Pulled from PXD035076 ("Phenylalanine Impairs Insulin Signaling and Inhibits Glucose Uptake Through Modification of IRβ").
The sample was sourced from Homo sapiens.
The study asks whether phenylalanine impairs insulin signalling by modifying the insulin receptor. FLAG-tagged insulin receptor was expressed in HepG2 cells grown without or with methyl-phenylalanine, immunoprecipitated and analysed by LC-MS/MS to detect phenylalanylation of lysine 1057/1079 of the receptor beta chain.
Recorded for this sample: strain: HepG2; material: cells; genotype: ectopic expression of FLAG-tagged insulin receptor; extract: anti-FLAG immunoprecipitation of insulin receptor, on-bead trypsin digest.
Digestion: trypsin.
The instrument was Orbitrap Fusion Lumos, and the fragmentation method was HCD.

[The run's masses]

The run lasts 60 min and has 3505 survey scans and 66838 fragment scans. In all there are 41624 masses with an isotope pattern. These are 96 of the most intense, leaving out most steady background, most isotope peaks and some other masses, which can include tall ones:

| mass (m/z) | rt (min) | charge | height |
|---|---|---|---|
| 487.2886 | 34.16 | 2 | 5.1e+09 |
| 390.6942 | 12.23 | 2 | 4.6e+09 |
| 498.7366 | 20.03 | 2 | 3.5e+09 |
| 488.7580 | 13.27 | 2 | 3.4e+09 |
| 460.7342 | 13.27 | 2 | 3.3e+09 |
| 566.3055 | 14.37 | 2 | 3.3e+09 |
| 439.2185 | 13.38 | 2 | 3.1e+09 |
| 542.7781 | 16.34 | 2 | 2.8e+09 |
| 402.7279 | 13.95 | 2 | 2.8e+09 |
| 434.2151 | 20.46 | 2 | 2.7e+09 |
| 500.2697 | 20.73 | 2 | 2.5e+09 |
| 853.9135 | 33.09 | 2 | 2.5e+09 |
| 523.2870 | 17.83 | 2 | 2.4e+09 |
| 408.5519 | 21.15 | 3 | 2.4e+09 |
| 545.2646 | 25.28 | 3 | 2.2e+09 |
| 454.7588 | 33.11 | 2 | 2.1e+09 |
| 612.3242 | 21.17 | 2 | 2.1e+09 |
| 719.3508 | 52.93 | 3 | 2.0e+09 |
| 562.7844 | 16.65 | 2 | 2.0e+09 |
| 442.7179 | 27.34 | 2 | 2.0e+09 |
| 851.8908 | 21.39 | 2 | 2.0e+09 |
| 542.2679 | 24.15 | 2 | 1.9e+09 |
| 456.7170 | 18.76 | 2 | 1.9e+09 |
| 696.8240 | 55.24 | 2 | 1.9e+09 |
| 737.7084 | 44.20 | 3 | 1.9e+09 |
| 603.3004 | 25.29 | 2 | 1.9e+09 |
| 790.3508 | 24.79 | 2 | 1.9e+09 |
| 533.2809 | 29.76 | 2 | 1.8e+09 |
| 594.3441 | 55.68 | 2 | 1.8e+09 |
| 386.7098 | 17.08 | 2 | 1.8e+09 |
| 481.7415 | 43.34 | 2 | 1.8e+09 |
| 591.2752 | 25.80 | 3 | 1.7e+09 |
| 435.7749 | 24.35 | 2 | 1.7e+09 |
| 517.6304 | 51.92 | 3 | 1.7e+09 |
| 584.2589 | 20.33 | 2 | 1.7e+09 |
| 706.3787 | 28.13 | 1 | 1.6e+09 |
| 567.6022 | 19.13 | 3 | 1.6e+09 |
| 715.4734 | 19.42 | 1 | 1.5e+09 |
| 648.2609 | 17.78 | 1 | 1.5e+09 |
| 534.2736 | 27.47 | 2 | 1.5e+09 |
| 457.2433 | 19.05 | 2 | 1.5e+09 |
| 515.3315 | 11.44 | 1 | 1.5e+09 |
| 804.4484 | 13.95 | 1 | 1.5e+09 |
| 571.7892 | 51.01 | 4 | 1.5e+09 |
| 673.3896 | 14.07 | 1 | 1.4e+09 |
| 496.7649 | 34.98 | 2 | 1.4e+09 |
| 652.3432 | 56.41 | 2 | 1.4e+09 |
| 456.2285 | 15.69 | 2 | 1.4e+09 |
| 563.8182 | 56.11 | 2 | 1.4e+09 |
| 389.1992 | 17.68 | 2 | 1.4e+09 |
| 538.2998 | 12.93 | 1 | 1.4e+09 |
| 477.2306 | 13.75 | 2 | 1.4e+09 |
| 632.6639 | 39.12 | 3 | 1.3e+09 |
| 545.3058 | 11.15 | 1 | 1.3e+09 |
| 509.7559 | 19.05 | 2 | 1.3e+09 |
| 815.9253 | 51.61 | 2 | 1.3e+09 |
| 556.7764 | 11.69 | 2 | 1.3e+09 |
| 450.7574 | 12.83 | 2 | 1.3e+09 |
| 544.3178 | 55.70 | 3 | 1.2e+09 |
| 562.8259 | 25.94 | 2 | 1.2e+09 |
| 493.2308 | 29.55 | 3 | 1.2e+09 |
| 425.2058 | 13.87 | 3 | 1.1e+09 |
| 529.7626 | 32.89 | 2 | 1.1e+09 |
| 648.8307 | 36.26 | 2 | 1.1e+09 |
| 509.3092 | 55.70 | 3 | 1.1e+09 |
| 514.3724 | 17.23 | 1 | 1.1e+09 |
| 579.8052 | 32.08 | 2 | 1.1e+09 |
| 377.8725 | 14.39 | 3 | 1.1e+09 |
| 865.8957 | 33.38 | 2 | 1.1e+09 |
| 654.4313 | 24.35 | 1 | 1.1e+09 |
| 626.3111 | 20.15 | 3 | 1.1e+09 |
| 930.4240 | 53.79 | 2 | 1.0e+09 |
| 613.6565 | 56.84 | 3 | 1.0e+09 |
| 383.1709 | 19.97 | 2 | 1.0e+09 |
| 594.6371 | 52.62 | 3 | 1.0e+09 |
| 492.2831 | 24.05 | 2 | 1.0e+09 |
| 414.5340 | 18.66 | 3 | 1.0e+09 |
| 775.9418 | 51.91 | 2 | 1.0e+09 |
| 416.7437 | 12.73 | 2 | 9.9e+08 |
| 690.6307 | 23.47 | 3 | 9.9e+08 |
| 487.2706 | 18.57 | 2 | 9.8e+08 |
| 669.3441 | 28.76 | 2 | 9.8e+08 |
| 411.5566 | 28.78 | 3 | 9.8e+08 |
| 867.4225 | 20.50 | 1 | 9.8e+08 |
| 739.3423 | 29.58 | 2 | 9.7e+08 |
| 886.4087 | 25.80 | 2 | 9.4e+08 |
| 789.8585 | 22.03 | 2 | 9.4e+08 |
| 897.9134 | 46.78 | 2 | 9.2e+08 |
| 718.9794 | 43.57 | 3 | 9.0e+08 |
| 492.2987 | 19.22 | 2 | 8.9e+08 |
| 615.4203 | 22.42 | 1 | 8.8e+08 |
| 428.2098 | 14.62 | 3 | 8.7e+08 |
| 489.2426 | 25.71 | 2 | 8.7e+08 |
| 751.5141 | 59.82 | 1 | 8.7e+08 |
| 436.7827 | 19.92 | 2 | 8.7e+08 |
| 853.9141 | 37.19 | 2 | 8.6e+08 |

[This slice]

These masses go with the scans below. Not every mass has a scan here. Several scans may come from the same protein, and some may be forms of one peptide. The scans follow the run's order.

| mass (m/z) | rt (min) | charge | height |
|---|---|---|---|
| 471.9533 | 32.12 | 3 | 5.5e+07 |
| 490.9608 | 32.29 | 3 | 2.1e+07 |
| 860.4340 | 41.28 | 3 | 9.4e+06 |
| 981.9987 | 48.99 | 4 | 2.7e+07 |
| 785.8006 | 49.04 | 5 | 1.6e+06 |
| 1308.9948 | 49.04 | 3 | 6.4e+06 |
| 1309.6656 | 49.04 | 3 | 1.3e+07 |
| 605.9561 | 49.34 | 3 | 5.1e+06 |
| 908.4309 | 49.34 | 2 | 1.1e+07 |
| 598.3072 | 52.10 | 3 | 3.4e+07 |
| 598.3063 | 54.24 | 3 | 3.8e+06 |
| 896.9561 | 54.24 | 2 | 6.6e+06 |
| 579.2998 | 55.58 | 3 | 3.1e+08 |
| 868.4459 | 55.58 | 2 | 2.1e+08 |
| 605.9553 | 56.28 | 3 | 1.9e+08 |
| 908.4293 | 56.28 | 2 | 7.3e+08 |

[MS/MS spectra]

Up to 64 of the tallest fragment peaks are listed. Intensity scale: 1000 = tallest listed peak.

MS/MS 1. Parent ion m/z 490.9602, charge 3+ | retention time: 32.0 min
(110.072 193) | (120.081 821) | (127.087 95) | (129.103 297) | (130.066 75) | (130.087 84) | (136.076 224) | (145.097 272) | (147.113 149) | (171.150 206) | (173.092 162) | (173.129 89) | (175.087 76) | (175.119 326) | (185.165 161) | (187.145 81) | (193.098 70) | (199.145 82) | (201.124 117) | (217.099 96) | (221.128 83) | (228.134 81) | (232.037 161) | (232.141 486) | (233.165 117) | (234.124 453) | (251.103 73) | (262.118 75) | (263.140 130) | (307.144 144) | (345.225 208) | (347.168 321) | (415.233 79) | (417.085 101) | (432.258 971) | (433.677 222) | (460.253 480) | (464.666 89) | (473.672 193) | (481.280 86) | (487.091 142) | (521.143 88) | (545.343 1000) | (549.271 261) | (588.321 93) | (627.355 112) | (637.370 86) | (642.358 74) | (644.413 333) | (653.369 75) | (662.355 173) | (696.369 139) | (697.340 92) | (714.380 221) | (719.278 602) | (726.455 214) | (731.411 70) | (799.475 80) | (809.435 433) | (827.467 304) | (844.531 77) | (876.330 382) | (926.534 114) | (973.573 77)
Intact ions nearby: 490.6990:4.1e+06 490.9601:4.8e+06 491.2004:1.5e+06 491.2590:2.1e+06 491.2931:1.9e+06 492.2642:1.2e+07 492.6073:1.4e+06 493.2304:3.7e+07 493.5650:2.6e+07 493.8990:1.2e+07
Assigned peaks: a2 at 171.150 | y1 at 175.119 | b2 at 199.145 | y3 at 345.225 | y4-17 at 415.233 | y4 at 432.258 | b4-17 at 481.280 | y5 at 545.343 | b5 at 627.355 | y6 at 644.413 | b6-18 at 696.369 | b6 at 714.380 | a7 at 799.475 | b7 at 827.467 | y8 at 844.531 | b8 at 926.534 | y9 at 973.573
Suggested sequence: VVNK[+57.0215]ESLVISGLR (likely) / [+57.0215]-VVNKESLVISGLR (long shot)
Protein: Insulin receptor (INSR, P06213), if the peptide is right

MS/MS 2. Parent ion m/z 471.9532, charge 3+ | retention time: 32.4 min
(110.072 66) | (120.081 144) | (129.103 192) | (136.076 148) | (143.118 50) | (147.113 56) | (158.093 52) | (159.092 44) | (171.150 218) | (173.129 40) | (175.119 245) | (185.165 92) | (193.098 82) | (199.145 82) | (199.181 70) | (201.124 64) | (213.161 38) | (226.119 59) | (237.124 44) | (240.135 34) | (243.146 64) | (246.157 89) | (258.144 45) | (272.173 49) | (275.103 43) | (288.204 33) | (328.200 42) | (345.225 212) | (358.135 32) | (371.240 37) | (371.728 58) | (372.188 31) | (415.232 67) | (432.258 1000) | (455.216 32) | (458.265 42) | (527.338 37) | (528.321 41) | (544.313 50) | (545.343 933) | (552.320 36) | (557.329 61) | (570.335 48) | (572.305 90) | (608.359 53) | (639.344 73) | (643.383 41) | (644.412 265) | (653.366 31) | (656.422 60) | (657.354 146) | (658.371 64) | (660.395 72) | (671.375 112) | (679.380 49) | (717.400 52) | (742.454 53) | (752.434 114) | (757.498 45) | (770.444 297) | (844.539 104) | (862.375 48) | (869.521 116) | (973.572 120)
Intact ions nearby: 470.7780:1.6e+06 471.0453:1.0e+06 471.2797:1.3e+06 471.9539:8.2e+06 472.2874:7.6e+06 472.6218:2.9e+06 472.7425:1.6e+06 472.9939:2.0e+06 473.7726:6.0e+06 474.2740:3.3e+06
Assigned peaks: y1-17 at 158.093 | a2 at 171.150 | SL-28 internal at 173.129 | y1 at 175.119 | LV-28 internal at 185.165 | b2 at 199.145 | SL internal at 201.124 | LV internal at 213.161 | KE-18 internal at 240.135 | NK internal at 243.146 | KE internal at 258.144 | y2 at 288.204 | y3-17 at 328.200 | y3 at 345.225 | NKE internal at 372.188 | y4-17 at 415.232 | y4 at 432.258 | KESL internal at 458.265 | y5-18 at 527.338 | y5-17 at 528.321 | y5 at 545.343 | b5-18 at 552.320 | y11^2+ at 608.359 | b6-18 at 639.344 | y6 at 644.412 | b6 at 657.354 | a7 at 742.454 | b7-18 at 752.434 | y7 at 757.498 | b7 at 770.444 | b8 at 869.521 | y9 at 973.572
Suggested sequence: VVNKESLVISGLR (near certain)
Protein: Insulin receptor (INSR, P06213)

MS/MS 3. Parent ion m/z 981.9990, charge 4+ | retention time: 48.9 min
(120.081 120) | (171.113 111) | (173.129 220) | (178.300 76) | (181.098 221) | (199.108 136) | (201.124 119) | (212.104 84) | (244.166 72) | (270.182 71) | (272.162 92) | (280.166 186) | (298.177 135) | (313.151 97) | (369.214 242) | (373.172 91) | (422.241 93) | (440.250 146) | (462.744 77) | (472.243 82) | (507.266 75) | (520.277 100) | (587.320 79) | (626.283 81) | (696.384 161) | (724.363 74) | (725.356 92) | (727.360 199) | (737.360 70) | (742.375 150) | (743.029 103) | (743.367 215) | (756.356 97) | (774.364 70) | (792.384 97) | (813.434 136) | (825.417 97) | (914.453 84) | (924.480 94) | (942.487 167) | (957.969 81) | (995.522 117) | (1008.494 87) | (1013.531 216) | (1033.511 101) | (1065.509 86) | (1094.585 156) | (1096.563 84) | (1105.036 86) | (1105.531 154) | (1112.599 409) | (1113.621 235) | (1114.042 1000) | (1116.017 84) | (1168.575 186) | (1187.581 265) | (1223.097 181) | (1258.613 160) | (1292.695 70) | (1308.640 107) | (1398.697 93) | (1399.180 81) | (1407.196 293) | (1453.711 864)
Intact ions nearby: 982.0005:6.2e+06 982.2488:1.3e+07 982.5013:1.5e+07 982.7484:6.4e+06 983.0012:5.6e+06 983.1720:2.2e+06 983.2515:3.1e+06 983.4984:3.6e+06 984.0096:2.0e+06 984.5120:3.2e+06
Assigned peaks: immonium F at 120.081 | LG internal at 171.113 | a2 at 173.129 | PT-18 internal at 181.098 | PT internal at 199.108 | b2 at 201.124 | PN internal at 212.104 | VAV internal at 270.182 | TVA internal at 272.162 | VPT-18 internal at 280.166 | VPT internal at 298.177 | PNT internal at 313.151 | AVPT internal at 369.214 | b4 at 373.172 | PTVAA internal at 440.250 | y7-18^2+ at 462.744 | b5 at 472.243 | y4 at 520.277 | PTVAAF internal at 587.320 | b7-17 at 626.283 | b8-18 at 724.363 | b8-17 at 725.356 | y12^2+ at 727.360 | b8 at 742.375 | y20^3+ at 743.029 | y20^3+ isotope at 743.367 | y6 at 813.434 | b9-18 at 825.417 | y16^2+ at 914.453 | b10-18 at 924.480 | b10 at 942.487 | y17^2+ at 957.969 | b11-18 at 995.522 | y18^2+ at 1008.494 | b11 at 1013.531 | y19^2+ at 1065.509 | b12-18 at 1094.585 | y20-18^2+ at 1105.036 | y20-17^2+ at 1105.531 | b12 at 1112.599 | y20^2+ at 1114.042 | y9 at 1168.575 | y21^2+ at 1187.581 | y22^2+ at 1223.097 | y23^2+ at 1258.613 | b14-18 at 1292.695 | y26-17^2+ at 1398.697 | y26^2+ at 1407.196 | y12 at 1453.711
Suggested sequence: SLGDVGNVTVAVPTVAAFPNTSSTSVPTSPEEHRPFEK (near certain)
Protein: Insulin receptor (INSR, P06213)

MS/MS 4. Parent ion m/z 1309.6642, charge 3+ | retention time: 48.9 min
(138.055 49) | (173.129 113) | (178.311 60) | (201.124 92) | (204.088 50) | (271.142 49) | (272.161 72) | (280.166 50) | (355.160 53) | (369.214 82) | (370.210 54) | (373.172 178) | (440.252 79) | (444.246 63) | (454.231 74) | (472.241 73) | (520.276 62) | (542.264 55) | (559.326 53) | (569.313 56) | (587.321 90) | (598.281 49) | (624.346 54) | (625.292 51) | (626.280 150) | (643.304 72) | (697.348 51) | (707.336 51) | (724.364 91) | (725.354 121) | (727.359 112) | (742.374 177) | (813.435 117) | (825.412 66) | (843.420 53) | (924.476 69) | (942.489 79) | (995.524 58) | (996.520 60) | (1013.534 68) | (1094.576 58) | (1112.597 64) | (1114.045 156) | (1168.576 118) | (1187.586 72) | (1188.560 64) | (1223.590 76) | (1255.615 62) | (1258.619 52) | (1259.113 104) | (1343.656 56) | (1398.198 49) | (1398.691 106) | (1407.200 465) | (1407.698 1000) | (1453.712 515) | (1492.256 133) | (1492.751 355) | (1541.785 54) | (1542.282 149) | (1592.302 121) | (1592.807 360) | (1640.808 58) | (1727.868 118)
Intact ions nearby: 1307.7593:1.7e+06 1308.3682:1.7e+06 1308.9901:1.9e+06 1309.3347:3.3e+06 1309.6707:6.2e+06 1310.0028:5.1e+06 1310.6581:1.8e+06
Assigned peaks: a2 at 173.129 | b2 at 201.124 | VGN internal at 271.142 | TVA internal at 272.161 | b4-18 at 355.160 | AVPT internal at 369.214 | VGNV internal at 370.210 | b4 at 373.172 | PTVAA internal at 440.252 | a5 at 444.246 | b5-18 at 454.231 | b5 at 472.241 | y4 at 520.276 | PTVAAF internal at 587.321 | b7-18 at 625.292 | b7-17 at 626.280 | b7 at 643.304 | b8-18 at 724.364 | b8-17 at 725.354 | y12^2+ at 727.359 | b8 at 742.374 | y6 at 813.435 | b9-18 at 825.412 | b9 at 843.420 | b10-18 at 924.476 | b10 at 942.489 | b11-18 at 995.524 | b11-18 isotope at 996.520 | b11 at 1013.534 | b12-18 at 1094.576 | b12 at 1112.597 | y20^2+ at 1114.045 | y9 at 1168.576 | y21^2+ at 1187.586 | y10 at 1255.615 | y23^2+ at 1258.619 | y23^2+ isotope at 1259.113 | y26-18^2+ at 1398.198 | y26-17^2+ at 1398.691 | y26^2+ at 1407.200 | y26^2+ isotope at 1407.698 | y12 at 1453.712 | y28^2+ at 1492.256 | y28^2+ isotope at 1492.751 | y29^2+ at 1541.785 | y29^2+ isotope at 1542.282 | y30^2+ at 1592.302 | y30^2+ isotope at 1592.807
Suggested sequence: SLGDVGNVTVAVPTVAAFPNTSSTSVPTSPEEHRPFEK at M+2 (very likely)
Protein: Insulin receptor (INSR, P06213)

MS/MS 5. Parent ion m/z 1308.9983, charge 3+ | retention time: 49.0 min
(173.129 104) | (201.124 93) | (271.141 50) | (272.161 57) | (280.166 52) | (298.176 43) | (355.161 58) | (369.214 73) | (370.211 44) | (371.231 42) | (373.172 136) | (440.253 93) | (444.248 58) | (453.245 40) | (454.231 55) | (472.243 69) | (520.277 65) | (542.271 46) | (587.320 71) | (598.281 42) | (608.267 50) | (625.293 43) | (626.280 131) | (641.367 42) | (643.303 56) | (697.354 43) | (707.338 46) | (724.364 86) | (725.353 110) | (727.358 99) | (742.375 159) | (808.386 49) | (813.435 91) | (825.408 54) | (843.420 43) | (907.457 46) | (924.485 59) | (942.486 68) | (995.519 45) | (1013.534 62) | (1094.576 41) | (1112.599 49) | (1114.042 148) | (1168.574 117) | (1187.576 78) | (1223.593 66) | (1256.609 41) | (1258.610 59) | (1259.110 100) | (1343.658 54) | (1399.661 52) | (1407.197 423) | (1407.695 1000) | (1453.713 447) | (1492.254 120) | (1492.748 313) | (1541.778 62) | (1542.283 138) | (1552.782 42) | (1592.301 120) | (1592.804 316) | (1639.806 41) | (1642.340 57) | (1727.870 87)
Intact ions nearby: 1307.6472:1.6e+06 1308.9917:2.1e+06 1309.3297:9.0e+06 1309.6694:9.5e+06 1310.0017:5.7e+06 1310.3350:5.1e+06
Same neutral mass as scan 3, in a different charge state and at about the same time. Shared peaks include scan 3's y6, y9, y12, y12^2+, y20^2+, y21^2+, y23^2+ and y26^2+.
Assigned peaks: a2 at 173.129 | b2 at 201.124 | VGN internal at 271.141 | TVA internal at 272.161 | VPT-18 internal at 280.166 | VPT internal at 298.176 | b4-18 at 355.161 | AVPT internal at 369.214 | VGNV internal at 370.211 | VTVA internal at 371.231 | b4 at 373.172 | PTVAA internal at 440.253 | a5 at 444.248 | b5-18 at 454.231 | b5 at 472.243 | y4 at 520.277 | PTVAAF internal at 587.320 | b7-18 at 625.293 | b7-17 at 626.280 | b7 at 643.303 | b8-18 at 724.364 | b8-17 at 725.353 | y12^2+ at 727.358 | b8 at 742.375 | y6 at 813.435 | b9-18 at 825.408 | b9 at 843.420 | b10-18 at 924.485 | b10 at 942.486 | b11-18 at 995.519 | b11 at 1013.534 | b12-18 at 1094.576 | b12 at 1112.599 | y20^2+ at 1114.042 | y9 at 1168.574 | y21^2+ at 1187.576 | y23^2+ at 1258.610 | y23^2+ isotope at 1259.110 | y26^2+ at 1407.197 | y26^2+ isotope at 1407.695 | y12 at 1453.713 | y28^2+ at 1492.254 | y28^2+ isotope at 1492.748 | y29^2+ at 1541.778 | y29^2+ isotope at 1542.283 | y13 at 1552.782 | y30^2+ at 1592.301 | y30^2+ isotope at 1592.804 | y14 at 1639.806
Suggested sequence: SLGDVGNVTVAVPTVAAFPNTSSTSVPTSPEEHRPFEK (very likely)
Protein: Insulin receptor (INSR, P06213)

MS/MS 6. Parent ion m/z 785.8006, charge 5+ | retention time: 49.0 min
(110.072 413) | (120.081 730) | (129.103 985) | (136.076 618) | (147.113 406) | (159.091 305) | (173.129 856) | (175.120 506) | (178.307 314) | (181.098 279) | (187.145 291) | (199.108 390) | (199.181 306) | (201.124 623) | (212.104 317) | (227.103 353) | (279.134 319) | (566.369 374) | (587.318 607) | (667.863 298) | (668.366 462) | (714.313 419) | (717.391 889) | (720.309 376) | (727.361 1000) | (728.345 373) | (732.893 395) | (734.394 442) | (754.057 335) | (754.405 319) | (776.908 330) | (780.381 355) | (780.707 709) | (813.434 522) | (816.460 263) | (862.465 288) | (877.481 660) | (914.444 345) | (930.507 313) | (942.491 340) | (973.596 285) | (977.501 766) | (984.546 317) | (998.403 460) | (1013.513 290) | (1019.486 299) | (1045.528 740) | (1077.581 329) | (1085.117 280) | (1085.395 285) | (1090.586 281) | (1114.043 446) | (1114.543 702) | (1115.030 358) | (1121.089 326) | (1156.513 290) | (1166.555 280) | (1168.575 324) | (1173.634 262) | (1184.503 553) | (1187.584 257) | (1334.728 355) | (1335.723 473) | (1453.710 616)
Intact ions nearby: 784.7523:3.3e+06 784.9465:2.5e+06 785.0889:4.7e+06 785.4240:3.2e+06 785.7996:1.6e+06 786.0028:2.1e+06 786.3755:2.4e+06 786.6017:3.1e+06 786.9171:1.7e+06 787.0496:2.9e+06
The same neutral mass as scan 3, at another charge and at about the same time. Shared peaks include that scan's b11, y6, y9, y12, y12^2+, y16^2+, y20^2+ and y21^2+.
Assigned peaks: immonium H at 110.072 | immonium F at 120.081 | y1-18 at 129.103 | y1 at 147.113 | a2 at 173.129 | b2 at 201.124 | PTVAAF internal at 587.318 | y12^2+ at 727.361 | y6 at 813.434 | y16^2+ at 914.444 | b10 at 942.491 | b11 at 1013.513 | y20^2+ at 1114.043 | y20^2+ isotope at 1114.543 | y9 at 1168.575 | y21^2+ at 1187.584 | y12 at 1453.710
Suggested sequence: SLGDVGNVTVAVPTVAAFPNTSSTSVPTSPEEHRPFEK (very likely)
Protein: Insulin receptor (INSR, P06213)

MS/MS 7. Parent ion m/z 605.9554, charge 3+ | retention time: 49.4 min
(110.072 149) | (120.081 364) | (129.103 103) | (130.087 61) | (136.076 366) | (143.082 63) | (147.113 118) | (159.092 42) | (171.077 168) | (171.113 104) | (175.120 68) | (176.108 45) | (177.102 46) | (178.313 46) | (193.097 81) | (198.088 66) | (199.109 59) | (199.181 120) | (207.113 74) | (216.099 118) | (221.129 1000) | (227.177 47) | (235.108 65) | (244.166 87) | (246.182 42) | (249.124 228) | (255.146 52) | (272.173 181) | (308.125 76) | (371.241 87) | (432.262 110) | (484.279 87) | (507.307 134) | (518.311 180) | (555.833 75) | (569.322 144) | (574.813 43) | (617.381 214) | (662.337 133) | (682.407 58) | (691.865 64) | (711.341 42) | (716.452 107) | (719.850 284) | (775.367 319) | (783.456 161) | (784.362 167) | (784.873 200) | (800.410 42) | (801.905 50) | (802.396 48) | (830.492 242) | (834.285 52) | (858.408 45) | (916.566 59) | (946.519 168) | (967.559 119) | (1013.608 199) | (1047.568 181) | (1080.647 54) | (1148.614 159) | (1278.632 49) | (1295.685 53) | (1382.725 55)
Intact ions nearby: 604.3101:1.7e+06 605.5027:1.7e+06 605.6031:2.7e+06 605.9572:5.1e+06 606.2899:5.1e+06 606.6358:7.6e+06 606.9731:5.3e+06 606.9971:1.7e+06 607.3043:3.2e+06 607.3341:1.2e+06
Assigned peaks: immonium H at 110.072 | immonium F at 120.081 | immonium Y at 136.076 | y1 at 175.120 | a2 at 221.129 | b2 at 249.124 | y2-17 at 255.146 | y2 at 272.173 | y3 at 371.241 | y8^2+ at 484.279 | y4 at 518.311 | y5 at 617.381 | y10^2+ at 662.337 | y11-17^2+ at 711.341 | y6 at 716.452 | y11^2+ at 719.850 | y12-18^2+ at 775.367 | y7 at 830.492 | y8 at 967.559 | y9 at 1080.647
Suggested sequence: TFEDY[+79.9663]LHNVVFVPR (near certain)
Protein: Insulin receptor (INSR, P06213)

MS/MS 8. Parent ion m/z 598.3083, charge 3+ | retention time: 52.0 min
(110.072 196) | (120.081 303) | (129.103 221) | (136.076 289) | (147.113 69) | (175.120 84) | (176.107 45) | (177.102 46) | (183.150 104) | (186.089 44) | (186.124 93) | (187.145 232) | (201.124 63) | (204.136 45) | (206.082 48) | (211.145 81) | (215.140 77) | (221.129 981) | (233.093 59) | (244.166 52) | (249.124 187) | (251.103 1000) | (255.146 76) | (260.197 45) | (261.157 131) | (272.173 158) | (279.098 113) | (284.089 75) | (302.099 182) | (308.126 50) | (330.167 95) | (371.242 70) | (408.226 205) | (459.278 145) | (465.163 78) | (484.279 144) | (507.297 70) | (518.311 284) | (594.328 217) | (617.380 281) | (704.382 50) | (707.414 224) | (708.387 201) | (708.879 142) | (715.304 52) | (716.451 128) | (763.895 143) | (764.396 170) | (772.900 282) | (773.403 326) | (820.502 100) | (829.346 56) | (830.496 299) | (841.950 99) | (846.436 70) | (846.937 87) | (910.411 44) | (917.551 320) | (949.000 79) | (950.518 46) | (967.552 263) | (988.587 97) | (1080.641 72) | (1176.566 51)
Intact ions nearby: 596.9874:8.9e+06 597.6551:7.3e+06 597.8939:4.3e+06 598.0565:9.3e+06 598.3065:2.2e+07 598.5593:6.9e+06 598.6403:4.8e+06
Relative to scan 7, the neutral mass is about 22.94 Da lighter. The peaks in common include that scan's y3, y4, y5, y6, y7, y8, y8^2+ and y9.
Assigned peaks: immonium H at 110.072 | immonium F at 120.081 | immonium Y at 136.076 | y1 at 175.120 | y3^2+ at 186.124 | a2 at 221.129 | b2 at 249.124 | y2-17 at 255.146 | y2 at 272.173 | ED[+57.0215]-18 internal at 284.089 | ED[+57.0215] internal at 302.099 | y3 at 371.242 | ED[+57.0215]Y internal at 465.163 | y8^2+ at 484.279 | y4 at 518.311 | y5 at 617.380 | y6 at 716.451 | y12-18^2+ at 763.895 | y12-18^2+ isotope at 764.396 | y12^2+ at 772.900 | y12^2+ isotope at 773.403 | y7 at 830.496 | y13^2+ at 846.436 | y13^2+ isotope at 846.937 | y8-17 at 950.518 | y8 at 967.552 | y9 at 1080.641
Suggested sequence: TFED[+57.0215]YLHNVVFVPR (likely) / TFE[+57.0215]DYLHNVVFVPR (long shot)
Protein: Insulin receptor (INSR, P06213), if the peptide is right

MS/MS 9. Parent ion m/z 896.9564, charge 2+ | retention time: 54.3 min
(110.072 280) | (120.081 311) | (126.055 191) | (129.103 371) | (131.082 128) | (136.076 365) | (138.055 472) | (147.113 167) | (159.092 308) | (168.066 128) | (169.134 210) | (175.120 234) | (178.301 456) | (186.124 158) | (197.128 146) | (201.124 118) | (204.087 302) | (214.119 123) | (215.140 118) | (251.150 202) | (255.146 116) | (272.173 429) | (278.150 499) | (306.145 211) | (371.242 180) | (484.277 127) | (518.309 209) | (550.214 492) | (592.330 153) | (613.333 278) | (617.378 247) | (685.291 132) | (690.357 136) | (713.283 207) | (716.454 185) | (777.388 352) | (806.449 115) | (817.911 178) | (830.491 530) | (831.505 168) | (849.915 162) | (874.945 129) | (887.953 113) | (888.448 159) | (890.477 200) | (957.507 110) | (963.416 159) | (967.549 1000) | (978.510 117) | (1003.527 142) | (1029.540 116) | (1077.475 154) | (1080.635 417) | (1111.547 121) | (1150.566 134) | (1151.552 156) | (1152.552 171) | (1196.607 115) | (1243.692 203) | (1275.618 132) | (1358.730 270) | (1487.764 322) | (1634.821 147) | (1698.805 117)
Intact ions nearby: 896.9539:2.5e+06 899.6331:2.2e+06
Compared with scan 7, the neutral mass is about 22.95 Da lighter. The peaks in common include that scan's y3, y4, y5, y6, y7, y8, y8^2+ and y9.
Assigned peaks: immonium H at 110.072 | immonium F at 120.081 | a1 at 131.082 | immonium Y at 136.076 | VP-28 internal at 169.134 | y1 at 175.120 | NV-28 internal at 186.124 | VP internal at 197.128 | NV internal at 214.119 | LH internal at 251.150 | y2-17 at 255.146 | y2 at 272.173 | a2 at 278.150 | b2 at 306.145 | y3 at 371.242 | y8^2+ at 484.277 | y4 at 518.309 | b4 at 550.214 | y5 at 617.378 | b5 at 713.283 | y6 at 716.454 | y13^2+ at 817.911 | y7 at 830.491 | precursor-18^2+ at 887.953 | precursor-17^2+ at 888.448 | b7 at 963.416 | y8 at 967.549 | b8 at 1077.475 | y9 at 1080.635 | y10 at 1243.692 | b10 at 1275.618 | y11 at 1358.730 | y12 at 1487.764 | y13 at 1634.821
Suggested sequence: [+57.0215]-TFEDYLHNVVFVPR (very likely)
Protein: Insulin receptor (INSR, P06213)

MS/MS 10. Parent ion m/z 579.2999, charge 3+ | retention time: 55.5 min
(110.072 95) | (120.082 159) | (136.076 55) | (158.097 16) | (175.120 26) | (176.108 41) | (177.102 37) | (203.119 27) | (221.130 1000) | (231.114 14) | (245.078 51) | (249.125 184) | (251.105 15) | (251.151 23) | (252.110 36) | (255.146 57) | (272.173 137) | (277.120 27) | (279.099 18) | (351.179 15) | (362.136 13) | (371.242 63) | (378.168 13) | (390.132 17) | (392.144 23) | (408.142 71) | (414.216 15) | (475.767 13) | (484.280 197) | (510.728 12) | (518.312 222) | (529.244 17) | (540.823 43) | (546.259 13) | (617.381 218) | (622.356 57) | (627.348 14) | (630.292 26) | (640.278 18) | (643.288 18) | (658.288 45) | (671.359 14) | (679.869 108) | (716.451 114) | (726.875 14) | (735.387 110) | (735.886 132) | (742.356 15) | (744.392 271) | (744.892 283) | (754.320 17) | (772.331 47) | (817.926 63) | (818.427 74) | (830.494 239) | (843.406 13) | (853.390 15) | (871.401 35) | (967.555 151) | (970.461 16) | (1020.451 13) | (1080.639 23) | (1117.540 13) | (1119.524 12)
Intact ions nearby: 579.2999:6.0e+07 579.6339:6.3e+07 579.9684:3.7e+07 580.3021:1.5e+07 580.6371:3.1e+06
Relative to scan 9, the neutral mass is about 57.02 Da lighter. The peaks in common include that scan's y4, y5, y6, y7, y8, y8^2+, y9 and y13^2+. Moved by the same mass: scan 9's b2 to 249.125, b8 to 1020.451.
Assigned peaks: immonium H at 110.072 | immonium F at 120.082 | immonium Y at 136.076 | y1 at 175.120 | a2 at 221.130 | b2-18 at 231.114 | ED internal at 245.078 | b2 at 249.125 | DY-28 internal at 251.105 | LH internal at 251.151 | HN internal at 252.110 | y2-17 at 255.146 | y2 at 272.173 | FE internal at 277.120 | DY internal at 279.099 | HNV internal at 351.179 | y3 at 371.242 | b3 at 378.168 | EDY-18 internal at 390.132 | EDY internal at 408.142 | YLH internal at 414.216 | y8-17^2+ at 475.767 | y8^2+ at 484.280 | b8^2+ at 510.728 | y4 at 518.312 | DYLH internal at 529.244 | y9^2+ at 540.823 | y5 at 617.381 | y10^2+ at 622.356 | y11-17^2+ at 671.359 | y11^2+ at 679.869 | y6 at 716.451 | y12-18^2+ at 735.387 | y12-18^2+ isotope at 735.886 | y12^2+ at 744.392 | y12^2+ isotope at 744.892 | y13^2+ at 817.926 | y13^2+ isotope at 818.427 | y7 at 830.494 | y8 at 967.555 | b8 at 1020.451 | y9 at 1080.639 | b9 at 1119.524
Suggested sequence: TFEDYLHNVVFVPR (near certain)
Protein: Insulin receptor (INSR, P06213)

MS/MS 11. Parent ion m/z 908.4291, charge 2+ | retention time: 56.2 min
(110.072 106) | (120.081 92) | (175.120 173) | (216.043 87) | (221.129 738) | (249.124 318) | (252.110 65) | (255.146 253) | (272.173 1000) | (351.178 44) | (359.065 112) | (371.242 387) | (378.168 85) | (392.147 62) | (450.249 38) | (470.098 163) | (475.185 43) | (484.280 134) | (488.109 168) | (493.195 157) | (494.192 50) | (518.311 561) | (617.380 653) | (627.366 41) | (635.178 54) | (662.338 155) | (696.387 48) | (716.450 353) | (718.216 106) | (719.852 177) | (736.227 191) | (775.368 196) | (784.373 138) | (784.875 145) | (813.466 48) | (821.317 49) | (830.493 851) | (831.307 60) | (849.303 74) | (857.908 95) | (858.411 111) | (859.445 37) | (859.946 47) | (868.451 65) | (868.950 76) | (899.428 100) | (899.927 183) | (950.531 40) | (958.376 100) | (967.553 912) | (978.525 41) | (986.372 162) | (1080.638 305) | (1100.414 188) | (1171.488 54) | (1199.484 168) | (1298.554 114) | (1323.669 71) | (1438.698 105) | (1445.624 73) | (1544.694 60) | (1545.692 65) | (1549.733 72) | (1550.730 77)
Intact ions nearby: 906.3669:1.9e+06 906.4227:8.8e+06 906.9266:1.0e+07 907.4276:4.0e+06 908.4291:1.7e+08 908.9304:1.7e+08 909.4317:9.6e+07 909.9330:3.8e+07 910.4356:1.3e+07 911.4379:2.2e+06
Same neutral mass as scan 7, in a different charge state, but 7 min later. Shared peaks include scan 7's y5, y6, y7, y8, y8^2+, y9, y10^2+ and y11^2+.
Assigned peaks: immonium H at 110.072 | immonium F at 120.081 | y1 at 175.120 | immonium Y(ph) at 216.043 | a2 at 221.129 | b2 at 249.124 | HN internal at 252.110 | y2-17 at 255.146 | y2 at 272.173 | HNV internal at 351.178 | DY[+79.9663] internal at 359.065 | y3 at 371.242 | b3 at 378.168 | FED internal at 392.147 | HNVV internal at 450.249 | EDY[+79.9663]-18 internal at 470.098 | b4-18 at 475.185 | y8^2+ at 484.280 | EDY[+79.9663] internal at 488.109 | b4 at 493.195 | y4 at 518.311 | y5 at 617.380 | FEDY[+79.9663] internal at 635.178 | y10^2+ at 662.338 | y6 at 716.450 | b5-18 at 718.216 | y11^2+ at 719.852 | b5 at 736.227 | y12-18^2+ at 775.368 | y12^2+ at 784.373 | y12^2+ isotope at 784.875 | y7-17 at 813.466 | y7 at 830.493 | b6-18 at 831.307 | y13^2+ at 857.908 | y13^2+ isotope at 858.411 | precursor-98^2+ at 859.445 | precursor-98^2+ isotope at 859.946 | precursor-18^2+ at 899.428 | precursor-17^2+ at 899.927 | y8-17 at 950.531 | a7 at 958.376 | y8 at 967.553 | b7 at 986.372 | y9 at 1080.638 | b8 at 1100.414 | a9 at 1171.488 | b9 at 1199.484 | b10 at 1298.554 | y10 at 1323.669 | y11 at 1438.698 | b11 at 1445.624 | b12 at 1544.694 | b12 isotope at 1545.692 | y12-18 at 1549.733 | y12-18 isotope at 1550.730
Suggested sequence: TFEDY[+79.9663]LHNVVFVPR (near certain)
Protein: Insulin receptor (INSR, P06213)

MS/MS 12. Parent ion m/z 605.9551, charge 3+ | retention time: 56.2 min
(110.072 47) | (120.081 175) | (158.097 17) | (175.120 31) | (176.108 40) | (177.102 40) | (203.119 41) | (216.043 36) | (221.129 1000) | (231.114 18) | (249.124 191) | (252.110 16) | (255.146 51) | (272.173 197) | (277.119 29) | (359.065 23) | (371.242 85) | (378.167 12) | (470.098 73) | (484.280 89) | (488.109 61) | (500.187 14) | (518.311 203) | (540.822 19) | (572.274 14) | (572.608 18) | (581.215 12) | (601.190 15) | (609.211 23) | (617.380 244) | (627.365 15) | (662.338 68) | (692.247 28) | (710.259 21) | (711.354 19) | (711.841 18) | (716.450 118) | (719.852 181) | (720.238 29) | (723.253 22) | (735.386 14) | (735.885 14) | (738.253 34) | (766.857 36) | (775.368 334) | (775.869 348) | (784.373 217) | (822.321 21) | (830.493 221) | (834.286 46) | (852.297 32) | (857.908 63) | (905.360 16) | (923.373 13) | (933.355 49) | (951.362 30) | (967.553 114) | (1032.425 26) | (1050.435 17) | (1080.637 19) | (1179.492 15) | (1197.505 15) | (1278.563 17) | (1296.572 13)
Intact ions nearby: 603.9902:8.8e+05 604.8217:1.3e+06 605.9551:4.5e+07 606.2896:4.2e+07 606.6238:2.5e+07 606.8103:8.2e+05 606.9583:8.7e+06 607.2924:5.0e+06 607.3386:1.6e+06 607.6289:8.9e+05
Same neutral mass as scan 11, at another charge and at about the same time. Recurring here: that scan's y7, y8, y8^2+, y9, y10^2+, y11^2+, y12^2+ and y13^2+.
Assigned peaks: immonium H at 110.072 | immonium F at 120.081 | y1 at 175.120 | immonium Y(ph) at 216.043 | a2 at 221.129 | b2-18 at 231.114 | b2 at 249.124 | HN internal at 252.110 | y2-17 at 255.146 | y2 at 272.173 | FE internal at 277.119 | DY[+79.9663] internal at 359.065 | y3 at 371.242 | b3 at 378.167 | EDY[+79.9663]-18 internal at 470.098 | y8^2+ at 484.280 | EDY[+79.9663] internal at 488.109 | y4 at 518.311 | y9^2+ at 540.822 | y13^3+ at 572.274 | y13^3+ isotope at 572.608 | EDY[+79.9663]L internal at 601.190 | DY[+79.9663]LH internal at 609.211 | y5 at 617.380 | y10^2+ at 662.338 | y6 at 716.450 | y11^2+ at 719.852 | y12-18^2+ at 775.368 | y12-18^2+ isotope at 775.869 | y12^2+ at 784.373 | y7 at 830.493 | y13^2+ at 857.908 | y8 at 967.553 | y9 at 1080.637
Suggested sequence: TFEDY[+79.9663]LHNVVFVPR (near certain)
Protein: Insulin receptor (INSR, P06213)

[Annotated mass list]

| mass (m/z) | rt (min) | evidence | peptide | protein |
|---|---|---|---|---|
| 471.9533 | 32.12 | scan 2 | VVNKESLVISGLR | INSR |
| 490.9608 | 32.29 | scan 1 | VVNK[+57.0215]ESLVISGLR (uncertain) | INSR, if the peptide is right |
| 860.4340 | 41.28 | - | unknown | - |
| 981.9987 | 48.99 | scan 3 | SLGDVGNVTVAVPTVAAFPNTSSTSVPTSPEEHRPFEK | INSR |
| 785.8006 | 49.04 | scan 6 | SLGDVGNVTVAVPTVAAFPNTSSTSVPTSPEEHRPFEK | INSR |
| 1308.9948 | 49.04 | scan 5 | SLGDVGNVTVAVPTVAAFPNTSSTSVPTSPEEHRPFEK | INSR |
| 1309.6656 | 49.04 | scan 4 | SLGDVGNVTVAVPTVAAFPNTSSTSVPTSPEEHRPFEK at M+2 | INSR |
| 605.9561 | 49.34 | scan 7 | TFEDY[+79.9663]LHNVVFVPR | INSR |
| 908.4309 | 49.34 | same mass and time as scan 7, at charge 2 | TFEDY[+79.9663]LHNVVFVPR | INSR |
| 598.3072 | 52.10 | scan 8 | TFED[+57.0215]YLHNVVFVPR (uncertain) | INSR, if the peptide is right |
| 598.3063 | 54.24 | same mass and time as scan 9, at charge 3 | [+57.0215]-TFEDYLHNVVFVPR | INSR |
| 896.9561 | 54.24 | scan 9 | [+57.0215]-TFEDYLHNVVFVPR | INSR |
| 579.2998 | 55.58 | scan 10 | TFEDYLHNVVFVPR | INSR |
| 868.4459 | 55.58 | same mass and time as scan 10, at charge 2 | TFEDYLHNVVFVPR | INSR |
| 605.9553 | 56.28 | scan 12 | TFEDY[+79.9663]LHNVVFVPR | INSR |
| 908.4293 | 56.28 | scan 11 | TFEDY[+79.9663]LHNVVFVPR | INSR |

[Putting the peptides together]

- Scans 2, 3, 4, 5, 6, 7, 9, 10, 11 and 12: 3 peptides of Insulin receptor (INSR, P06213). These scans cover residues 731-744 and 763-813 of its 1382 residues. Scans 1 and 8 may belong here too.